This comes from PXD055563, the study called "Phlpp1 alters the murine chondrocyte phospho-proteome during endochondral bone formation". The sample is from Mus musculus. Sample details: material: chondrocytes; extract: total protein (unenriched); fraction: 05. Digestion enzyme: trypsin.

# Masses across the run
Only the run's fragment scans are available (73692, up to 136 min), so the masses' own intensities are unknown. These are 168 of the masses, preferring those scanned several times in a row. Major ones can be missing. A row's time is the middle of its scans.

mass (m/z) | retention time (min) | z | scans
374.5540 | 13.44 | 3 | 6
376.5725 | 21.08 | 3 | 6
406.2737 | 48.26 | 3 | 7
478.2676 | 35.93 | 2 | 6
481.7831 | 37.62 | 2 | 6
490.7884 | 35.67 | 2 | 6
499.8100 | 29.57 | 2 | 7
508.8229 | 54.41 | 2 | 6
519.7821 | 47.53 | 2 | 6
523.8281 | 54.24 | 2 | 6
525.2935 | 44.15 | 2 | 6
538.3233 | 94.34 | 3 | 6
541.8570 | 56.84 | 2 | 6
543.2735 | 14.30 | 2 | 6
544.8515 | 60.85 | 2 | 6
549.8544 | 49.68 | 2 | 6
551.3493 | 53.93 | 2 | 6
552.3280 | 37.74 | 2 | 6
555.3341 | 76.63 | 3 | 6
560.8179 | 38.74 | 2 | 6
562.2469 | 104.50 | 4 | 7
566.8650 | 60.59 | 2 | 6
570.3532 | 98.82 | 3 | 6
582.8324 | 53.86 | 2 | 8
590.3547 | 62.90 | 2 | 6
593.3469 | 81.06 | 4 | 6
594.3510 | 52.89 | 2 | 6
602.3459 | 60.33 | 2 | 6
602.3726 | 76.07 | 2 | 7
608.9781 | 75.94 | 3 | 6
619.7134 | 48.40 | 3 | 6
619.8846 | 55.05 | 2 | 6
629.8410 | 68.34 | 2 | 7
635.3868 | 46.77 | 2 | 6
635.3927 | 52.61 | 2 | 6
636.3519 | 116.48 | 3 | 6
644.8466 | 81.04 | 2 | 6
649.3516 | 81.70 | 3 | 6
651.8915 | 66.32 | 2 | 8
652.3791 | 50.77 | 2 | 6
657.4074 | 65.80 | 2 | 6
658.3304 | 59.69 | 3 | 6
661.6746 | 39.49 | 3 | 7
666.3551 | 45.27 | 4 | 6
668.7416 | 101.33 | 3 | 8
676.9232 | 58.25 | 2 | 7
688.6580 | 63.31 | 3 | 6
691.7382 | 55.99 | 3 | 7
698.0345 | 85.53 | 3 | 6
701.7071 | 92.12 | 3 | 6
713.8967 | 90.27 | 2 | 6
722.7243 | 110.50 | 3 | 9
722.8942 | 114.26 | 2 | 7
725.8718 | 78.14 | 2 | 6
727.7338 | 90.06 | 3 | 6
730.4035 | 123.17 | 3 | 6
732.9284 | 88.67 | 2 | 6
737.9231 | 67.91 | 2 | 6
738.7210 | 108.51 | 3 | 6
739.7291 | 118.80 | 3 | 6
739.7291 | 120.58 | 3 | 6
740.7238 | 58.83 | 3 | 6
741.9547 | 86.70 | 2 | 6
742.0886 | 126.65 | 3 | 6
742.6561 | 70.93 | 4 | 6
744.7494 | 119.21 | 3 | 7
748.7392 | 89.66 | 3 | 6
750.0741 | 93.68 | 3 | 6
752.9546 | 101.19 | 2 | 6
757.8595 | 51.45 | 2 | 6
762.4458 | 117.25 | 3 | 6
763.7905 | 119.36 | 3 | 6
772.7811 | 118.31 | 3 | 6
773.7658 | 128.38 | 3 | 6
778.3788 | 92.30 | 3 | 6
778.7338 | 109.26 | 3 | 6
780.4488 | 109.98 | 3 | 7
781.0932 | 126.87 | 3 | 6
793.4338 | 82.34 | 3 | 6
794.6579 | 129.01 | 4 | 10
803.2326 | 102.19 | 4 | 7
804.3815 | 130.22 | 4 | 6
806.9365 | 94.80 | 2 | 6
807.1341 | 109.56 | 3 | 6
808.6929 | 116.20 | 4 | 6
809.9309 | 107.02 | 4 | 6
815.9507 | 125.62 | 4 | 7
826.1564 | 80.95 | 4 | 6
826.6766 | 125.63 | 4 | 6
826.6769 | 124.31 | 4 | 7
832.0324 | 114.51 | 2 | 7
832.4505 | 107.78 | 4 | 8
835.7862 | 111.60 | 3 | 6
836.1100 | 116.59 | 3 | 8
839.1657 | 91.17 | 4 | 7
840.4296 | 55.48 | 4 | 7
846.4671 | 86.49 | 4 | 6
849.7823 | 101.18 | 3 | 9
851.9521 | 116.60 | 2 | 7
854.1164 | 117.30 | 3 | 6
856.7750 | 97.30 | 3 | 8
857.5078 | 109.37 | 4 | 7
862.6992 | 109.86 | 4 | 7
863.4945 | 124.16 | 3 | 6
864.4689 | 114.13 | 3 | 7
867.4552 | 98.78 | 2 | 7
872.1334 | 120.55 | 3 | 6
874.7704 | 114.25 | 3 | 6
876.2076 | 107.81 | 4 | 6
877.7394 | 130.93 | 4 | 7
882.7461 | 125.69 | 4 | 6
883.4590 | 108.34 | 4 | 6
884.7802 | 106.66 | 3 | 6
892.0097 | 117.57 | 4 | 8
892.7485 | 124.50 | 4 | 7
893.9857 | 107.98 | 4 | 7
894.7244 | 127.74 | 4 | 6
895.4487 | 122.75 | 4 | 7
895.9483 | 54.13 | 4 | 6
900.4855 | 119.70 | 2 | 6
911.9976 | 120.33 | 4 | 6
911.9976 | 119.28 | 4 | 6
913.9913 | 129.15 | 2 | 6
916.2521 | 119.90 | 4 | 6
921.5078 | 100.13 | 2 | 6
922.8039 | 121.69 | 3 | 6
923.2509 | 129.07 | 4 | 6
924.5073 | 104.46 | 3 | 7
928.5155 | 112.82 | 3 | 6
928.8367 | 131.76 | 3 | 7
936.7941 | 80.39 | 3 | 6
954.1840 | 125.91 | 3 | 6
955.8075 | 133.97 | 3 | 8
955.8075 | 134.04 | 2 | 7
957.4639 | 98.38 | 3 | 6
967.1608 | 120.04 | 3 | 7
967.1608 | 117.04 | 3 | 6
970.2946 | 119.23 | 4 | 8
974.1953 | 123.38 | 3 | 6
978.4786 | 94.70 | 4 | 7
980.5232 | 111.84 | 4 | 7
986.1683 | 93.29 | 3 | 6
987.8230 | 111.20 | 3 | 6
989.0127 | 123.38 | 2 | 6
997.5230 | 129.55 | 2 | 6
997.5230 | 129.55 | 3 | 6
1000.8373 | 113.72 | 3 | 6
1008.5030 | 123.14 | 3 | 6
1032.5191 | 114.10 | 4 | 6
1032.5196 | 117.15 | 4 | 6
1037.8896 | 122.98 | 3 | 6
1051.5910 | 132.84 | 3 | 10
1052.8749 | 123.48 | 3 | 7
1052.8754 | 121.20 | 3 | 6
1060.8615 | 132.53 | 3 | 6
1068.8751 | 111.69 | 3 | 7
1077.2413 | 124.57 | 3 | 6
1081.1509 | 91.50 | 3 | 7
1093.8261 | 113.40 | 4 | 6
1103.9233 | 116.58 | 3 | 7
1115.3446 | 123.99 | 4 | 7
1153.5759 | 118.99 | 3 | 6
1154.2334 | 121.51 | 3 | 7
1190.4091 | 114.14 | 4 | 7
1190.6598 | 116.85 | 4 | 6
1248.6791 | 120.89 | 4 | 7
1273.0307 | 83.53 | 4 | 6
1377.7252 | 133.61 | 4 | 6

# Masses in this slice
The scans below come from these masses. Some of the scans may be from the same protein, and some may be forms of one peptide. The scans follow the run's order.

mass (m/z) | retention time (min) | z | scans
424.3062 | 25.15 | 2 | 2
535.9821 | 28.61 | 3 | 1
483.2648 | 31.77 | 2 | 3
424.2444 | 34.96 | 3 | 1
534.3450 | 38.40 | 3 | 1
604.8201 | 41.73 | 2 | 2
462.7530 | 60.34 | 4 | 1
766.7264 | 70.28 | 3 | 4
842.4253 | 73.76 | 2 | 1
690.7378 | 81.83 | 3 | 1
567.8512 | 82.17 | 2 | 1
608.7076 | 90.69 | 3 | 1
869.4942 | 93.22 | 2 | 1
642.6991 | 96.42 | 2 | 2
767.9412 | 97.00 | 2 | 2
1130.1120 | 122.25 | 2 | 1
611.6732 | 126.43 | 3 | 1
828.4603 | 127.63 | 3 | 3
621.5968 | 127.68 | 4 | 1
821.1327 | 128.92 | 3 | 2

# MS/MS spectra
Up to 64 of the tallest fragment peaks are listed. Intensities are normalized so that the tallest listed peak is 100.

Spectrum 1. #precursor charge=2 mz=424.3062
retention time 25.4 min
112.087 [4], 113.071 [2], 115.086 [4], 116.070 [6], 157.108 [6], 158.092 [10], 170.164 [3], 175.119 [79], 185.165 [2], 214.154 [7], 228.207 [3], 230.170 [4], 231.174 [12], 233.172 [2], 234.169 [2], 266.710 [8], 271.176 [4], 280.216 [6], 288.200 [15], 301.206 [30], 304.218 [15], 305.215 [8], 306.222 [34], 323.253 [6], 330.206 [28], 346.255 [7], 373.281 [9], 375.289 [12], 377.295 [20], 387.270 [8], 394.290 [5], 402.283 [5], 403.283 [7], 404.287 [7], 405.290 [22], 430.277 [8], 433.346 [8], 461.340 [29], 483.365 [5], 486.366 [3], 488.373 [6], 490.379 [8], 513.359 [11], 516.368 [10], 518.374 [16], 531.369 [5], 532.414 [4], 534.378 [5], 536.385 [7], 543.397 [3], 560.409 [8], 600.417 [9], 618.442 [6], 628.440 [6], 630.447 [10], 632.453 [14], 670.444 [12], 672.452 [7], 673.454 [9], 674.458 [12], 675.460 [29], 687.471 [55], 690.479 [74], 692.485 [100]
Annotated peaks: no assignments
Peptide: unknown

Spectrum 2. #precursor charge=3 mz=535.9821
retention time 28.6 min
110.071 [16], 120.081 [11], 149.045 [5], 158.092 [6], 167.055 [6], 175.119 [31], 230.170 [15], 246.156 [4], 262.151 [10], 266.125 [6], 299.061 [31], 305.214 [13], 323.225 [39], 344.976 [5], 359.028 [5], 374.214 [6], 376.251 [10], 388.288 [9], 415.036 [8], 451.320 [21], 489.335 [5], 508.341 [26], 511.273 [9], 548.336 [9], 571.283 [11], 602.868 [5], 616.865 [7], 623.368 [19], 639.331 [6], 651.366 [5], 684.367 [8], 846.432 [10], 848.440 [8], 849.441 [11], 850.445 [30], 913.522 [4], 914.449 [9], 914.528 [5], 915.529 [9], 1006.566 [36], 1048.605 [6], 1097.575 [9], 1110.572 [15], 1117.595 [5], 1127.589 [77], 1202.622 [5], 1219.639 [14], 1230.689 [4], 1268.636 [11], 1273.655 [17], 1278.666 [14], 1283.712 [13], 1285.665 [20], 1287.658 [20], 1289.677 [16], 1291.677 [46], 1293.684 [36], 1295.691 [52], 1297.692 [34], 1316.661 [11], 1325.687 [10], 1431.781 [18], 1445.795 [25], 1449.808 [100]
Annotated peaks: no assignments
Peptide: not identified

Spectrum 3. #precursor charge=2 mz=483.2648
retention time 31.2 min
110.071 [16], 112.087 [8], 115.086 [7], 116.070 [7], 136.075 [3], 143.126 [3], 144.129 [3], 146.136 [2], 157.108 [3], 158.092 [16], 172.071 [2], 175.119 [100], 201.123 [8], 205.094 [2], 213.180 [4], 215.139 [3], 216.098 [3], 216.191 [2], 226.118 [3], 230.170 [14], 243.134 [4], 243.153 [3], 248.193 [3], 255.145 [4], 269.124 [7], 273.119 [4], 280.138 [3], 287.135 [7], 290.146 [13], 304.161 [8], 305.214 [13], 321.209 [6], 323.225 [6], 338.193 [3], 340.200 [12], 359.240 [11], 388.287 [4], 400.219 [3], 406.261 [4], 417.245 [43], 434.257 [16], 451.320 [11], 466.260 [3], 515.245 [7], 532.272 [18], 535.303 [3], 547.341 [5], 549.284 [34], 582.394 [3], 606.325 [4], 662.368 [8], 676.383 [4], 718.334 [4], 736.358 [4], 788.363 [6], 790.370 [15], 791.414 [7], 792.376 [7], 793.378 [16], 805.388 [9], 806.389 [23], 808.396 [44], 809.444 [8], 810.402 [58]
Annotated peaks: no assignments
Peptide: not identified

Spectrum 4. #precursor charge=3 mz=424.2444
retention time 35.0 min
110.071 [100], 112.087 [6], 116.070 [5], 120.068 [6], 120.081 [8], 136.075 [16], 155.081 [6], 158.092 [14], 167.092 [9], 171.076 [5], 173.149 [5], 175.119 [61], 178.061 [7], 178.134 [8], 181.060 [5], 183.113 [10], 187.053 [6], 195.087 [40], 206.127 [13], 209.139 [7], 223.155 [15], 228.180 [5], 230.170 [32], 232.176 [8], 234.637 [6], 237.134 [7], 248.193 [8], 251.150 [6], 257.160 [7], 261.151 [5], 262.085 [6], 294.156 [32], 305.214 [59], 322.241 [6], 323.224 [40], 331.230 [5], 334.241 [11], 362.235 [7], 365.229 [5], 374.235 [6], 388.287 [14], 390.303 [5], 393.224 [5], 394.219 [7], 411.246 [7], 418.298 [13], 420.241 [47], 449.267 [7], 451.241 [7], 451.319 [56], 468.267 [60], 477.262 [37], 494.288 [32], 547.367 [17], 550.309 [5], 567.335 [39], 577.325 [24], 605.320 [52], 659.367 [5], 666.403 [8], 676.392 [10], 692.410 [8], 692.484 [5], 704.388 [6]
Annotated peaks:
175.119	y(1)
411.246	y(3)
206.127	y(3)(2+)
468.267	y(4)
234.637	y(4)(2+)
567.335	y(5)
666.403	y(6)
420.241	b(1)
477.262	b(2)
605.320	b(3)
704.388	b(4)
158.092	y(1)-NH3
257.160	y(2)-NH3
394.219	y(3)-NH3
451.241	y(4)-NH3
550.309	y(5)-NH3
449.267	a(2)
577.325	a(3)
676.392	a(4)
167.092	GH-CO internal
195.087	GH internal
209.139	HV-CO internal
237.134	HV internal
294.156	VGH internal
393.224	VVGH internal
110.071	imm H
112.087	imm R-NH3
305.214	whole tag
Peptide: [+304.2071]-N[+0.9840]GQVVGHVR
Chance of being right: 0.99
From: Sarcosine dehydrogenase, mitochondrial (Sardh, Q99LB7)

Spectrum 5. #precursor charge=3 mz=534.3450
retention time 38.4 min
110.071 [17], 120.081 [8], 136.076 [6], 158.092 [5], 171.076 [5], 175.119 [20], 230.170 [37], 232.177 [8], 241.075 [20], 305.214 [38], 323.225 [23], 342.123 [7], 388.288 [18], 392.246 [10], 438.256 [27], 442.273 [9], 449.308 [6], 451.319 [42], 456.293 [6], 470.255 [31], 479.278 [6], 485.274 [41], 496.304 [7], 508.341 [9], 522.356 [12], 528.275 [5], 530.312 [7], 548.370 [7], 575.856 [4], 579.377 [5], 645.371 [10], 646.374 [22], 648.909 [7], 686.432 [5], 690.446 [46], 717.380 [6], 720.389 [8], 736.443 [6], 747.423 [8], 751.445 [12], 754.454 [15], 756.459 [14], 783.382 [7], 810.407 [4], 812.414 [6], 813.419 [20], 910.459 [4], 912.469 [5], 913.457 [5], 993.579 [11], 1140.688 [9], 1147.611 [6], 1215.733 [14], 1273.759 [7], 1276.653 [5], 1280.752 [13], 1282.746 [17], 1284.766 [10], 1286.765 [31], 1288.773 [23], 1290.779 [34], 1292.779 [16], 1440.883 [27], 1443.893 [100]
Annotated peaks:
451.319	y(1)
522.356	y(2)
690.446	y(4)
392.246	b(1)
479.278	b(2)
456.293	b(3)(2+)
575.856	b(6)(2+)
496.304	b(4)-NH3(2+)
305.214	whole tag
Peptide: [+304.2071]-SSK[+304.2071]PAAK[+304.2071]
Chance of being right: 0.90
From: Activity-dependent neuroprotector homeobox protein (Adnp, Q9Z103)

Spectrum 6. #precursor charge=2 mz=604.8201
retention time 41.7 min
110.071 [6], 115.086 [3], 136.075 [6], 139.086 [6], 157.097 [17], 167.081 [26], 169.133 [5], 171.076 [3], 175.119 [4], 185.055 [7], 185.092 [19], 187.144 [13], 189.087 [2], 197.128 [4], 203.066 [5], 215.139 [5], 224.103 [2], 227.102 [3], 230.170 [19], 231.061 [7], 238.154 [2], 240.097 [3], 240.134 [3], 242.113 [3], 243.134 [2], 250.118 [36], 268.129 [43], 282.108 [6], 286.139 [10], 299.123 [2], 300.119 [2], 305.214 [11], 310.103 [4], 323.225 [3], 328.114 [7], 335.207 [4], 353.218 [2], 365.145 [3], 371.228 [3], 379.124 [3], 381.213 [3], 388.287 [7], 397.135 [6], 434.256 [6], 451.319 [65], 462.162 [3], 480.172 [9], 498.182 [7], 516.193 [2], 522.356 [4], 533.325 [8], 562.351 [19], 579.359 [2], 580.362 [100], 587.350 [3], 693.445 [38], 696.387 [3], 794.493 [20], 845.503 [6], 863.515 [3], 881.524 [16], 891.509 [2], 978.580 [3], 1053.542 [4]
Annotated peaks:
451.319	y(1)
580.362	y(2)
693.445	y(3)
794.493	y(4)
881.524	y(5)
978.580	y(6)
231.061	b(2)
328.114	b(3)
516.193	b(5)
562.351	y(2)-H2O
863.515	y(5)-H2O
310.103	b(3)-H2O
397.135	b(4)-H2O
498.182	b(5)-H2O
203.066	a(2)
300.119	a(3)
157.097	PS-CO internal
167.081	PS-H2O internal
171.076	ST-H2O internal
185.092	PS internal
187.144	TI-CO internal
189.087	ST internal
197.128	TI-H2O internal
215.139	TI internal
243.134	IE internal
268.129	PST-H2O internal
286.139	PST internal
305.214	whole tag
Peptide: DDPSTIEK[+304.2071]
Chance of being right: 0.99
From: Cell division control protein 42 homolog (Cdc42, P60766)

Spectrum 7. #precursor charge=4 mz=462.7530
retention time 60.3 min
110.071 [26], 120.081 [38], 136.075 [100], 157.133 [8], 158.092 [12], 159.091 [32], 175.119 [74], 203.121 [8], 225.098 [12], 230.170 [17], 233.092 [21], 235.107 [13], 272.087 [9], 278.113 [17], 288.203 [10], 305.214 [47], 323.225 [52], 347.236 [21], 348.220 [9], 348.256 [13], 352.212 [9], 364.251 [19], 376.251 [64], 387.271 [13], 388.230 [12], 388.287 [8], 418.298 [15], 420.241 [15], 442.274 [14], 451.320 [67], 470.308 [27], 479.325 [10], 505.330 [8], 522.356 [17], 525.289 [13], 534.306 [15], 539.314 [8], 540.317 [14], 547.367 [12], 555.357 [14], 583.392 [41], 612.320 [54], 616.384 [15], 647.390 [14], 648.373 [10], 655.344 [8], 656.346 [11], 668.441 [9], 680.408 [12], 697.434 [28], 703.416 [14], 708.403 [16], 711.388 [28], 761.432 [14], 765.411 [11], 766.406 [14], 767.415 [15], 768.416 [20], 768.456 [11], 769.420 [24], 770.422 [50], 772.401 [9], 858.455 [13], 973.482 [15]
Annotated peaks:
175.119	y(1)
388.230	y(3)
525.289	y(4)
612.320	y(5)
711.388	y(6)
858.455	y(7)
973.482	y(8)
418.298	b(1)
505.330	b(2)
158.092	y(1)-NH3
110.071	imm H
120.081	imm F
305.214	whole tag
Peptide: [+304.2071]-LSQELDFVSHNVR
Chance of being right: 0.99
From: Nucleobindin-1 (Nucb1, Q02819)

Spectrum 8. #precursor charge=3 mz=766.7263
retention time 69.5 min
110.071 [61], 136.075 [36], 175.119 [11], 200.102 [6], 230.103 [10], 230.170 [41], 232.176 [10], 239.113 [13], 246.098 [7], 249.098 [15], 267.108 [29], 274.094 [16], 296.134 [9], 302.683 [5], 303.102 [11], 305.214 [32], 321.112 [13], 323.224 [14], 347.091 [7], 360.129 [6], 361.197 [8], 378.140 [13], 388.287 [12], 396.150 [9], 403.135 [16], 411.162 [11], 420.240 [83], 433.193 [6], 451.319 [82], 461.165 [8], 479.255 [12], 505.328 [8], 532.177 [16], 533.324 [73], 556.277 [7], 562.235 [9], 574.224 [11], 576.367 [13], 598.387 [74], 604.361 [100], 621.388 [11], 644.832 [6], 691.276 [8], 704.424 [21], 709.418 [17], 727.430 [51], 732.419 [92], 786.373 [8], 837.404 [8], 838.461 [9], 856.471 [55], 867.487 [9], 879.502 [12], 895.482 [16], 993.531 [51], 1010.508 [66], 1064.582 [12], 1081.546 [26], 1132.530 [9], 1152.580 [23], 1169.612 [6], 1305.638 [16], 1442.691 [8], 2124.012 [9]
Annotated peaks:
451.319	y(1)
598.387	y(2)
727.430	y(3)
856.471	y(4)
993.531	y(5)
644.832	y(8)(2+)
420.240	b(1)
533.324	b(2)
604.361	b(3)
732.419	b(4)
895.482	b(5)
1010.508	b(6)
1081.546	b(7)
1152.580	b(8)
1305.638	b(9)
1442.691	b(10)
786.373	b(11)(2+)
709.418	y(3)-H2O
838.461	y(4)-H2O
505.328	a(2)
576.367	a(3)
704.424	a(4)
867.487	a(5)
200.102	AQ internal
239.113	HE-CO internal
249.098	HE-H2O internal
267.108	HE internal
296.134	AAH[+15.9949] internal
378.140	HEE-H2O internal
396.150	HEE internal
411.162	DAAH[+15.9949] internal
433.193	AAH[+15.9949]H internal
110.071	imm H
136.075	imm Y
305.214	whole tag
Peptide: [+304.2071]-DLAQYDAAH[+15.9949]HEEFK[+304.2071]
Chance of being right: 0.90
From: Nucleobindin-1 (Nucb1, Q02819)

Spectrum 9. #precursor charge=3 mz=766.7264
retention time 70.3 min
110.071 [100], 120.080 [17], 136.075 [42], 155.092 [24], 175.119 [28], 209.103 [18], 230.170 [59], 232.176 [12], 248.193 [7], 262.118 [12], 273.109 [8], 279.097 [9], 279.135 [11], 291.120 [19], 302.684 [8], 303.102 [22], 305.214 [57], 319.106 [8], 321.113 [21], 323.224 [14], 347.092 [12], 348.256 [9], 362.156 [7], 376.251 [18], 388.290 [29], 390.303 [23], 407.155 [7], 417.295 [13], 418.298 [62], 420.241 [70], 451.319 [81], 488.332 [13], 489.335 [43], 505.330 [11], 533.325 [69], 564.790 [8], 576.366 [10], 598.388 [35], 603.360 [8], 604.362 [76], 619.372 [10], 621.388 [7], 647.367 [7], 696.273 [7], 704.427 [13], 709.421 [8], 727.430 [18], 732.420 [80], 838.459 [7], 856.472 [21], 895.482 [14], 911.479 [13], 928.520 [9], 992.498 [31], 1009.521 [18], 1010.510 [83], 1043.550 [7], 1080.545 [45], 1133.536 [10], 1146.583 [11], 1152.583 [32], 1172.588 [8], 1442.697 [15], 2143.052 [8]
The same precursor as scan 8. A modification may sit on another residue here, which would move the fragments between the two sites. Shared peaks include scan 8's b(5), b(6), b(8), b(10), y(1), y(2), y(3) and y(4).
Annotated peaks:
451.319	y(1)
598.388	y(2)
727.430	y(3)
856.472	y(4)
1009.521	y(5)
1146.583	y(6)
420.241	b(1)
533.325	b(2)
604.362	b(3)
732.420	b(4)
895.482	b(5)
1010.510	b(6)
1152.583	b(8)
1442.697	b(10)
709.421	y(3)-H2O
838.459	y(4)-H2O
564.790	y(6)-H2O(2+)
992.498	b(6)-H2O
505.330	a(2)
576.366	a(3)
704.427	a(4)
209.103	AH internal
279.097	YD internal
291.120	HH[+15.9949] internal
362.156	AHH[+15.9949] internal
407.155	QYD internal
110.071	imm H
120.080	imm F
136.075	imm Y
305.214	whole tag
Peptide: [+304.2071]-DLAQYDAAHH[+15.9949]EEFK[+304.2071]
Chance of being right: 0.75
From: Nucleobindin-1 (Nucb1, Q02819), if the peptide is right

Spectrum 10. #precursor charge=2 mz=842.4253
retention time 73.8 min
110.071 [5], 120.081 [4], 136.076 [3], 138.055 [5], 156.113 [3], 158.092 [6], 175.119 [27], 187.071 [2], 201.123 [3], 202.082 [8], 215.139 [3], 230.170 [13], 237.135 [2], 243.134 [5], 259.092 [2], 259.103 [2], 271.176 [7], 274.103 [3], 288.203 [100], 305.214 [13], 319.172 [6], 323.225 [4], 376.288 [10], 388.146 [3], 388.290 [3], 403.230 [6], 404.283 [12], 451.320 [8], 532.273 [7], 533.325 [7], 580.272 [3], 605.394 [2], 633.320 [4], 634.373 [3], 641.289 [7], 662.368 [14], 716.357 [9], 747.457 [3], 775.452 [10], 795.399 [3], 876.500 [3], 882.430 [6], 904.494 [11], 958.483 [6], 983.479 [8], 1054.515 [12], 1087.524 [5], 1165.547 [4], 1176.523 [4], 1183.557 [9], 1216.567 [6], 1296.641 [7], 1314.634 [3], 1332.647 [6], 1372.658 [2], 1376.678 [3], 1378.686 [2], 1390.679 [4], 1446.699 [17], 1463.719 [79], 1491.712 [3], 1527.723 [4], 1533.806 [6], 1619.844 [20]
Annotated peaks:
175.119	y(1)
288.203	y(2)
403.230	y(3)
532.273	y(4)
633.320	y(5)
404.283	b(1)
533.325	b(2)
662.368	b(3)
775.452	b(4)
904.494	b(5)
158.092	y(1)-NH3
271.176	y(2)-NH3
716.357	y(6)-CH4SO
958.483	y(8)-CH4SO
1087.524	y(9)-CH4SO
1216.567	y(10)-CH4SO
1332.647	b(9)-CH4SO
1491.712	b(10)-H2O
376.288	a(1)
634.373	a(3)
747.457	a(4)
876.500	a(5)
305.214	whole tag
Peptide: [+304.2071]-VEELEM[+15.9949]TEDIR
Chance of being right: 0.99
From: Golgi apparatus protein 1 (Glg1, Q61543)

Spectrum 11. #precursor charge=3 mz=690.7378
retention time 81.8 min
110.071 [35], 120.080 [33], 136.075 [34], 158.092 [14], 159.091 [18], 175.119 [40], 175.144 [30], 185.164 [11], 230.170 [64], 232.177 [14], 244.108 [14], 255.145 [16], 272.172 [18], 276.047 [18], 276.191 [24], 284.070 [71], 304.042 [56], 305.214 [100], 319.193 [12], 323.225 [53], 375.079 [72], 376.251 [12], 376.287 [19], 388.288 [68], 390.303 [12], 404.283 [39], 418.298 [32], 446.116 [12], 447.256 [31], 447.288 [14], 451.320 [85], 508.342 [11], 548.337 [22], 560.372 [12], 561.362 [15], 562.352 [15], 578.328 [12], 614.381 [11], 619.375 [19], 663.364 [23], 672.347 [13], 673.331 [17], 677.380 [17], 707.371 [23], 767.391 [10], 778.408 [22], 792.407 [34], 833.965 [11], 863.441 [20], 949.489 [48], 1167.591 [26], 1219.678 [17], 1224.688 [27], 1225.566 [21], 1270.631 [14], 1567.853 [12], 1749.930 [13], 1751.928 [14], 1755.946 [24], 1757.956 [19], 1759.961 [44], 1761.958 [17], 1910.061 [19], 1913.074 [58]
Annotated peaks:
175.119	y(1)
272.172	y(2)
949.489	y(8)
1567.853	y(11)
833.965	y(12)(2+)
404.283	b(1)
560.372	b(3)
561.362	b(5)(2+)
158.092	y(1)-NH3
255.145	y(2)-NH3
376.287	a(1)
120.080	imm F
305.214	whole tag
Peptide: [+304.2071]-VVGEK[+304.2071]PAFSFQPR
Chance of being right: 0.99
From: Serine--tRNA ligase, mitochondrial (Sars2, Q9JJL8)

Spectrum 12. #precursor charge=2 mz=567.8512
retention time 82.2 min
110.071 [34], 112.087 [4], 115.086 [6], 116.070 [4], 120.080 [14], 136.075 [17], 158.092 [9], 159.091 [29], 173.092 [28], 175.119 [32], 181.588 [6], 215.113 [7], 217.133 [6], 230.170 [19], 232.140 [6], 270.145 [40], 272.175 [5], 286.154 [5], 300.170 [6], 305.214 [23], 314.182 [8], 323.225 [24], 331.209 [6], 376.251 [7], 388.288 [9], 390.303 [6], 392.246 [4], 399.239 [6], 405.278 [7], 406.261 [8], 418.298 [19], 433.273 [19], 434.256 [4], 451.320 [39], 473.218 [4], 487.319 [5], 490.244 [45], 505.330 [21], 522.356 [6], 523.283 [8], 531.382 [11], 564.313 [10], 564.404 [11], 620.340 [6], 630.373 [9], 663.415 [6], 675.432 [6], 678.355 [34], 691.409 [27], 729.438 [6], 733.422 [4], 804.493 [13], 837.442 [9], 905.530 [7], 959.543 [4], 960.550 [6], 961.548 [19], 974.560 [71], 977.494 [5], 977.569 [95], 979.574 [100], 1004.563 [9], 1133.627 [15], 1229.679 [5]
Annotated peaks:
175.119	y(1)
232.140	y(2)
331.209	y(3)
630.373	y(5)
729.438	y(6)
406.261	b(1)
505.330	b(2)
691.409	b(3)
804.493	b(4)
158.092	y(1)-NH3
215.113	y(2)-NH3
314.182	y(3)-NH3
487.319	b(2)-H2O
663.415	a(3)
112.087	imm R-NH3
159.091	imm W
305.214	whole tag
Peptide: [+304.2071]-TVWIVGR
Chance of being right: 0.99
From: NADPH:adrenodoxin oxidoreductase, mitochondrial (Fdxr, Q61578)

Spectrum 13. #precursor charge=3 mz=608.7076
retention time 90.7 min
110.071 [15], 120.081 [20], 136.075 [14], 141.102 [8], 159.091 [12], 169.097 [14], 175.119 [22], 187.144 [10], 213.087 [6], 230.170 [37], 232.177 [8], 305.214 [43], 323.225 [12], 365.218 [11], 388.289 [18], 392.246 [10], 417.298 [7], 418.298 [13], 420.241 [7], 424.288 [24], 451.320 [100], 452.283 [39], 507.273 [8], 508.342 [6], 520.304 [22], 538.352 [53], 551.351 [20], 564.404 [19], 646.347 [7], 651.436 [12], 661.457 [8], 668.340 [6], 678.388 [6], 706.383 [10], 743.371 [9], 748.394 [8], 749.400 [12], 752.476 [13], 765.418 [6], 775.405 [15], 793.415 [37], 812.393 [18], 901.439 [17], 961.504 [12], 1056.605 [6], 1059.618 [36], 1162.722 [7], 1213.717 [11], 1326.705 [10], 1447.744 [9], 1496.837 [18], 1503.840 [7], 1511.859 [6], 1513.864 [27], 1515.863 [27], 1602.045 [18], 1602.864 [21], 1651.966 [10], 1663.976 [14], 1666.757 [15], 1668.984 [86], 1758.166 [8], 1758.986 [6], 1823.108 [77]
Annotated peaks:
175.119	y(1)
417.298	y(4)(2+)
392.246	b(1)
507.273	b(2)
749.400	b(4)
305.214	whole tag
Peptide: [+304.2071]-SDLEIELLK[+304.2071]R
Chance of being right: 0.90
From: Protein FAM107B (Fam107b, Q3TGF2)
Likely co-fragmented peptide: [+304.2071]-SQWSPALTISK[+304.2071] (3+, m/z 609.36): y(1) 451.320, b(2) 520.304, y(2) 538.352, y(3) 651.436, b(3) 706.383, b(4) 793.415, b(6) 961.504

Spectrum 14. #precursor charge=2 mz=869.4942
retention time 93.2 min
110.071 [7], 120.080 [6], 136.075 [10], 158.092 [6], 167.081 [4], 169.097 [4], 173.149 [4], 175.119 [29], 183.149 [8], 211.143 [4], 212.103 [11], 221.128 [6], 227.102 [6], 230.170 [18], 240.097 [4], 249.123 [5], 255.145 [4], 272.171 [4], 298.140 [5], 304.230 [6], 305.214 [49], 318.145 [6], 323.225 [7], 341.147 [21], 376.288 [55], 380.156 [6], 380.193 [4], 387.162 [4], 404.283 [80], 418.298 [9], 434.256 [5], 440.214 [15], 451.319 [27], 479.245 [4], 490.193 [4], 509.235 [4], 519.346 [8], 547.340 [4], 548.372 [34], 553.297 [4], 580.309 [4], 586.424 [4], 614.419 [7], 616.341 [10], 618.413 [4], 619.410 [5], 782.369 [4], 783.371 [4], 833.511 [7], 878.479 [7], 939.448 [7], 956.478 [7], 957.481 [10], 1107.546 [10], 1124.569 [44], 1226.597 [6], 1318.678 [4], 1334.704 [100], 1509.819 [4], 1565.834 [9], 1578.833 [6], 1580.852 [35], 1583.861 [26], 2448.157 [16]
Annotated peaks:
175.119	y(1)
616.341	y(5)
956.478	y(8)
1124.569	y(10)
1334.704	y(12)
404.283	b(1)
614.419	b(3)
158.092	y(1)-NH3
387.162	y(3)-NH3
939.448	y(8)-NH3
1107.546	y(10)-NH3
376.288	a(1)
586.424	a(3)
169.097	PA internal
183.149	PI-CO internal
211.143	PI internal
212.103	PN internal
341.147	PNE internal
380.193	PAPN internal
440.214	PNEV internal
509.235	PAPNE internal
553.297	PNEVL internal
305.214	whole tag
Peptide: [+304.2071]-VPIPAPNEVLNDR
Chance of being right: 0.90
From: pre-mRNA 3' end processing protein WDR33 (Wdr33, Q8K4P0)

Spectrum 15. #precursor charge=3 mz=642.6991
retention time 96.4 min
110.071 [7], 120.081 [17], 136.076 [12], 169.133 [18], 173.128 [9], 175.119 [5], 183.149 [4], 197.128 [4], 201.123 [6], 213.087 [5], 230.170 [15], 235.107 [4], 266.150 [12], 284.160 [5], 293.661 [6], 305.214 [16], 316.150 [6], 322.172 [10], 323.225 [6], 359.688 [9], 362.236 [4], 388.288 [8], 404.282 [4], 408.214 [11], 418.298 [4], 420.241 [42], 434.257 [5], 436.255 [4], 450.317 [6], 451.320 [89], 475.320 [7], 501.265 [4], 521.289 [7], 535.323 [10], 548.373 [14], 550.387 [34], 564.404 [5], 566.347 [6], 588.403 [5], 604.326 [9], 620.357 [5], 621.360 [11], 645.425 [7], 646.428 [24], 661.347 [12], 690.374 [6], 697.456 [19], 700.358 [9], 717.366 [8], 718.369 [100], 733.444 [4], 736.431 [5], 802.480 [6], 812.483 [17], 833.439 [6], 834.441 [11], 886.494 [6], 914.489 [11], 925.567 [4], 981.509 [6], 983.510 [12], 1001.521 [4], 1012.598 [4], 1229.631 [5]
Annotated peaks:
451.320	y(1)
550.387	y(2)
697.456	y(3)
812.483	y(4)
925.567	y(5)
1012.598	y(6)
420.241	b(1)
604.326	b(3)
661.347	b(4)
718.369	b(5)
914.489	b(7)
1001.521	b(8)
1229.631	b(10)
700.358	b(5)-H2O
983.510	b(8)-H2O
690.374	a(5)
886.494	a(7)
169.133	PV-CO internal
173.128	SL-CO internal
197.128	PV internal
201.123	SL internal
266.150	PVS-H2O internal
284.160	PVS internal
316.150	SLD internal
120.081	imm F
305.214	whole tag
Peptide: [+304.2071]-DPSGGPVSLDFVK[+304.2071]
Chance of being right: 0.99
From: Sarcosine dehydrogenase, mitochondrial (Sardh, Q99LB7)

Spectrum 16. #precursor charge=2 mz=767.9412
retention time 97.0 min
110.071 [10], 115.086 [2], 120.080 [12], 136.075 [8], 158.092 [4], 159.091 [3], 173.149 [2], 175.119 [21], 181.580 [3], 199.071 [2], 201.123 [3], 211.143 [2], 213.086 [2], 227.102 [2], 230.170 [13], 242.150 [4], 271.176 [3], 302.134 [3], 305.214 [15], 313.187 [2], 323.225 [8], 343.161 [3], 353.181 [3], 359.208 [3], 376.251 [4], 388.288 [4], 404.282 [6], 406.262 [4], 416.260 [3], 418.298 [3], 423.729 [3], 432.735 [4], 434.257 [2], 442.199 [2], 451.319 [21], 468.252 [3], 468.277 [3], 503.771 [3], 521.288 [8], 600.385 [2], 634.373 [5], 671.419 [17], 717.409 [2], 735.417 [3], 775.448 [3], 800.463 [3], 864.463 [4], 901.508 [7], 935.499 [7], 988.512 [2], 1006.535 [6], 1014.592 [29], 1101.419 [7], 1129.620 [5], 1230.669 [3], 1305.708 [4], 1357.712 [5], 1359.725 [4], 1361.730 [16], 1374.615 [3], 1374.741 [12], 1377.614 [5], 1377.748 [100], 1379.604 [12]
Annotated peaks:
175.119	y(1)
416.260	y(4)
600.385	y(6)
671.419	y(7)
800.463	y(8)
901.508	y(9)
1014.592	y(10)
1129.620	y(11)
406.262	b(1)
521.288	b(2)
634.373	b(3)
735.417	b(4)
864.463	b(5)
935.499	b(6)
1006.535	b(7)
158.092	y(1)-NH3
271.176	y(2)-NH3
717.409	b(4)-H2O
242.150	ALG internal
302.134	TEA internal
313.187	AALG internal
305.214	whole tag
Peptide: [+304.2071]-TDITEAALGALR
Chance of being right: 0.99
From: NADPH:adrenodoxin oxidoreductase, mitochondrial (Fdxr, Q61578)

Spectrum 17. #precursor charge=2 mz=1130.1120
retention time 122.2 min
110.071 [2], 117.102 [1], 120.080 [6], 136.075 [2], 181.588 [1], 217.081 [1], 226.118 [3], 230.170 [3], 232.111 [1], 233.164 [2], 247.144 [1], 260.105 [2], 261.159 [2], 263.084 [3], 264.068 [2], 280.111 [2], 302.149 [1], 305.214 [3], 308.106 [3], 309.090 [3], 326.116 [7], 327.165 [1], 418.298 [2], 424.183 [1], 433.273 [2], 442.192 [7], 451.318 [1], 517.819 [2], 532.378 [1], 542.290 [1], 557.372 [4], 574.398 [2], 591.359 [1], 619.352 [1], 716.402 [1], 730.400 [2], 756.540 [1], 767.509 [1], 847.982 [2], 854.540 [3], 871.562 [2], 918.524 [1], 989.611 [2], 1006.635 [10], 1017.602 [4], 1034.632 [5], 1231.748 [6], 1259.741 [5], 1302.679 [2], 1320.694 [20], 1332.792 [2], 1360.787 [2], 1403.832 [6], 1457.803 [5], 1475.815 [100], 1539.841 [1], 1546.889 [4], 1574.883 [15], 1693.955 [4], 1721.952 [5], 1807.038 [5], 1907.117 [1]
Annotated peaks:
326.116	y(2)
418.298	b(1)
574.398	b(2)
871.562	b(5)
1034.632	b(6)
1259.741	b(8)
1360.787	b(9)
1475.815	b(10)
1574.883	b(11)
1721.952	b(12)
308.106	y(2)-H2O
557.372	b(2)-NH3
767.509	b(4)-NH3
854.540	b(5)-NH3
1017.602	b(6)-NH3
1457.803	b(10)-H2O
1006.635	a(6)
1231.748	a(8)
1332.792	a(9)
1546.889	a(11)
1693.955	a(12)
217.081	TD internal
226.118	PQ internal
232.111	VC[+57.0215]-CO internal
233.164	FL-CO internal
247.144	VF internal
260.105	VC[+57.0215] internal
261.159	FL internal
327.165	PQT internal
442.192	PQTD internal
120.080	imm F
136.075	imm Y
305.214	whole tag
Peptide: [+304.2071]-LRPLSYPQTDVFLVC[+57.0215]F
Chance of being right: 0.99
From: Cell division control protein 42 homolog (Cdc42, P60766)

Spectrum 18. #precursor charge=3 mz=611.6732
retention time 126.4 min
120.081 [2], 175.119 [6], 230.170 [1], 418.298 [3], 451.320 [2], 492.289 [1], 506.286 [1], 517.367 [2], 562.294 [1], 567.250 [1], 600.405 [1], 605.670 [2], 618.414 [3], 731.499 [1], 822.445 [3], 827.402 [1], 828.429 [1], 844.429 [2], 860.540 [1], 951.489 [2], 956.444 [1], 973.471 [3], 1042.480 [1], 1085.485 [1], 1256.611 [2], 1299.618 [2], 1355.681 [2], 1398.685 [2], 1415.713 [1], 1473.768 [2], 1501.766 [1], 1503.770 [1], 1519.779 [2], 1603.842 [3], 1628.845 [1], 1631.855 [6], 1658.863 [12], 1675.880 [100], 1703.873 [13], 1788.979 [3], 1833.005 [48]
Annotated peaks:
175.119	y(1)
562.294	y(5)
822.445	y(7)
973.471	y(8)
1415.713	y(12)
418.298	b(1)
517.367	b(2)
618.414	b(3)
731.499	b(4)
860.540	b(5)
956.444	y(8)-NH3
1085.485	y(9)-NH3
1299.618	y(11)-NH3
1398.685	y(12)-NH3
600.405	b(3)-H2O
605.670	prec-H2O(3+)
1833.005	prec
120.081	imm F
Peptide: [+304.2071]-LVTLEEFLASTQR + a sodium ion in place of a proton (+21.982 Da) (site open)
Chance of being right: 0.90
From: Nucleobindin-1 (Nucb1, Q02819)

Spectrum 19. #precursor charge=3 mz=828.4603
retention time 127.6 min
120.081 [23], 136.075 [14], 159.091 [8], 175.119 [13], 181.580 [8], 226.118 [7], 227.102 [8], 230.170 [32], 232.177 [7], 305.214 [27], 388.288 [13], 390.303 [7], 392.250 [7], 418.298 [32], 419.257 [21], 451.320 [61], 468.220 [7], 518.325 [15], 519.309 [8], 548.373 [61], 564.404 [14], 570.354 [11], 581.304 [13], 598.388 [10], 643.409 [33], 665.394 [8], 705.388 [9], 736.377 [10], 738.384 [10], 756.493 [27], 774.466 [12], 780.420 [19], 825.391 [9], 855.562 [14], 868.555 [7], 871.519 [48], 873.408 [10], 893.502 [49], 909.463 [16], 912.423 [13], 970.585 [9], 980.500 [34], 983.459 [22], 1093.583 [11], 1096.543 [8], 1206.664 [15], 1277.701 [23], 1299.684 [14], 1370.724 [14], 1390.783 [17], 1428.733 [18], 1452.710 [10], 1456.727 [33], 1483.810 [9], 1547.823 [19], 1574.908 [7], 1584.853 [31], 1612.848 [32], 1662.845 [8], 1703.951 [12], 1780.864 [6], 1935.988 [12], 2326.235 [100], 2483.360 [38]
Annotated peaks: no assignments
Peptide: unassigned

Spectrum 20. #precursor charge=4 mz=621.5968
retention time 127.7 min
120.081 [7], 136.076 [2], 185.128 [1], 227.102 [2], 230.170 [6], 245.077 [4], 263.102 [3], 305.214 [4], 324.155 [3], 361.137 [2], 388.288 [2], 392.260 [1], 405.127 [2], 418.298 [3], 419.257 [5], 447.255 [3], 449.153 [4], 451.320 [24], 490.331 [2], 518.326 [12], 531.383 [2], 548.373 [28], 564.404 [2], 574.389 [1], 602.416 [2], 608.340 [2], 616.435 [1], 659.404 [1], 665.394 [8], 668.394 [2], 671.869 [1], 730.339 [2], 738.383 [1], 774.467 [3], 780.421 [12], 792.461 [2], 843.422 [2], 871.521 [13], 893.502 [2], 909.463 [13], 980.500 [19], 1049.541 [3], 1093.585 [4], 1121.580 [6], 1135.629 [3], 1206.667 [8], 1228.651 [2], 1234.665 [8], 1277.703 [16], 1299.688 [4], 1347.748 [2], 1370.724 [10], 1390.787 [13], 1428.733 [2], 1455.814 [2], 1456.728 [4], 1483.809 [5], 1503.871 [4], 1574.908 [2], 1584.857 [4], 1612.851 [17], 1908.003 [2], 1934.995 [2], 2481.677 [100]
Annotated peaks: no assignments
Peptide: no peptide assigned

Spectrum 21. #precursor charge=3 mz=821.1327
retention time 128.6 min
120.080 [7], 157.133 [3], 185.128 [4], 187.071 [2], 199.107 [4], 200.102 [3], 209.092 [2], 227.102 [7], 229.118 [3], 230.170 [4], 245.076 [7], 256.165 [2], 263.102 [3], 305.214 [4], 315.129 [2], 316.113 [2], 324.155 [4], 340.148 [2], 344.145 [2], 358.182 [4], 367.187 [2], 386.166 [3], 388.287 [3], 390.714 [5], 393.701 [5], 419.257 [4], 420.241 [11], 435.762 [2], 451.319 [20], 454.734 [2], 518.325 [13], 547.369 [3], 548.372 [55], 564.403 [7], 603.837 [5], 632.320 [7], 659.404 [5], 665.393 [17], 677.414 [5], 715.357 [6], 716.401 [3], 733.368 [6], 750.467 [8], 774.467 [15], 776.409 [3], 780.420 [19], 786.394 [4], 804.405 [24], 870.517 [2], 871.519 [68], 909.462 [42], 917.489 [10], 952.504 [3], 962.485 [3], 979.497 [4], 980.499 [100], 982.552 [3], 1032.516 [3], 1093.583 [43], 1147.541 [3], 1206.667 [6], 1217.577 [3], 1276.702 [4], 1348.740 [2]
Annotated peaks:
451.319	y(1)
548.372	y(2)
677.414	y(3)
774.467	y(4)
871.519	y(5)
419.257	b(1)
518.325	b(2)
665.393	b(3)
780.420	b(4)
909.462	b(5)
980.499	b(6)
1093.583	b(7)
1206.667	b(8)
1348.740	b(10)
659.404	y(3)-H2O
982.552	y(6)-H2O
962.485	b(6)-H2O
952.504	a(6)
157.133	AI-CO internal
185.128	AI internal
199.107	EP-CO internal
209.092	EP-H2O internal
227.102	EP internal
245.076	DE internal
256.165	LAA internal
263.102	FD internal
316.113	DEA internal
324.155	EPP internal
120.080	imm F
305.214	whole tag
Peptide: [+304.2071]-NVFDEAILAALEPPEPK[+304.2071]
Chance of being right: 0.99
From: Cell division control protein 42 homolog (Cdc42, P60766)

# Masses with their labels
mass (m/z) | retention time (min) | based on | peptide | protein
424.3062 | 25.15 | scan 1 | unlabelled | -
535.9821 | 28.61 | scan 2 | unlabelled | -
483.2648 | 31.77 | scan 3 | unlabelled | -
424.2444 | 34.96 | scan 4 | [+304.2071]-N[+0.9840]GQVVGHVR | Sardh
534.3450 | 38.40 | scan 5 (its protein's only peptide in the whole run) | [+304.2071]-SSK[+304.2071]PAAK[+304.2071] | Adnp (rests on one peptide)
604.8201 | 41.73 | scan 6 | DDPSTIEK[+304.2071] | Cdc42
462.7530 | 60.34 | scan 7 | [+304.2071]-LSQELDFVSHNVR | Nucb1
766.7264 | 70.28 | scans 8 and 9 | [+304.2071]-DLAQYDAAH[+15.9949]HEEFK[+304.2071] | Nucb1
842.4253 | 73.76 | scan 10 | [+304.2071]-VEELEM[+15.9949]TEDIR | Glg1
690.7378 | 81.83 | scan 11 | [+304.2071]-VVGEK[+304.2071]PAFSFQPR | Sars2
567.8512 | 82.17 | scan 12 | [+304.2071]-TVWIVGR | Fdxr
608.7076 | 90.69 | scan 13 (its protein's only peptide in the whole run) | [+304.2071]-SDLEIELLK[+304.2071]R | Fam107b (rests on one peptide)
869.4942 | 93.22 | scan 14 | [+304.2071]-VPIPAPNEVLNDR | Wdr33
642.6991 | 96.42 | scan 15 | [+304.2071]-DPSGGPVSLDFVK[+304.2071] | Sardh
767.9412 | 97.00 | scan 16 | [+304.2071]-TDITEAALGALR | Fdxr
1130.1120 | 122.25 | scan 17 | [+304.2071]-LRPLSYPQTDVFLVC[+57.0215]F | Cdc42
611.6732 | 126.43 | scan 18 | [+304.2071]-LVTLEEFLASTQR with a sodium ion in place of a proton (+21.982 Da); the site is not settled | Nucb1
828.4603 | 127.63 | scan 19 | unlabelled | -
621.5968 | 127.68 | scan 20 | unlabelled | -
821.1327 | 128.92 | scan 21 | [+304.2071]-NVFDEAILAALEPPEPK[+304.2071] | Cdc42

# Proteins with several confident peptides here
- Scans 4 and 15: 2 peptides of Sarcosine dehydrogenase, mitochondrial (Sardh, Q99LB7). These scans cover residues 846-854 and 873-885 of its 919 residues.
- Scans 6, 17 and 21: 3 peptides of Cell division control protein 42 homolog (Cdc42, P60766). These scans cover residues 67-82, 121-128 and 167-183 of its 191 residues.
- Scans 7, 8 and 18: 3 peptides of Nucleobindin-1 (Nucb1, Q02819). These scans cover residues 84-96, 163-176 and 310-322 of its 459 residues. Scan 9 may belong here too.
- Scans 12 and 16: 2 peptides of NADPH:adrenodoxin oxidoreductase, mitochondrial (Fdxr, Q61578). These scans cover residues 208-219 and 225-231 of its 494 residues.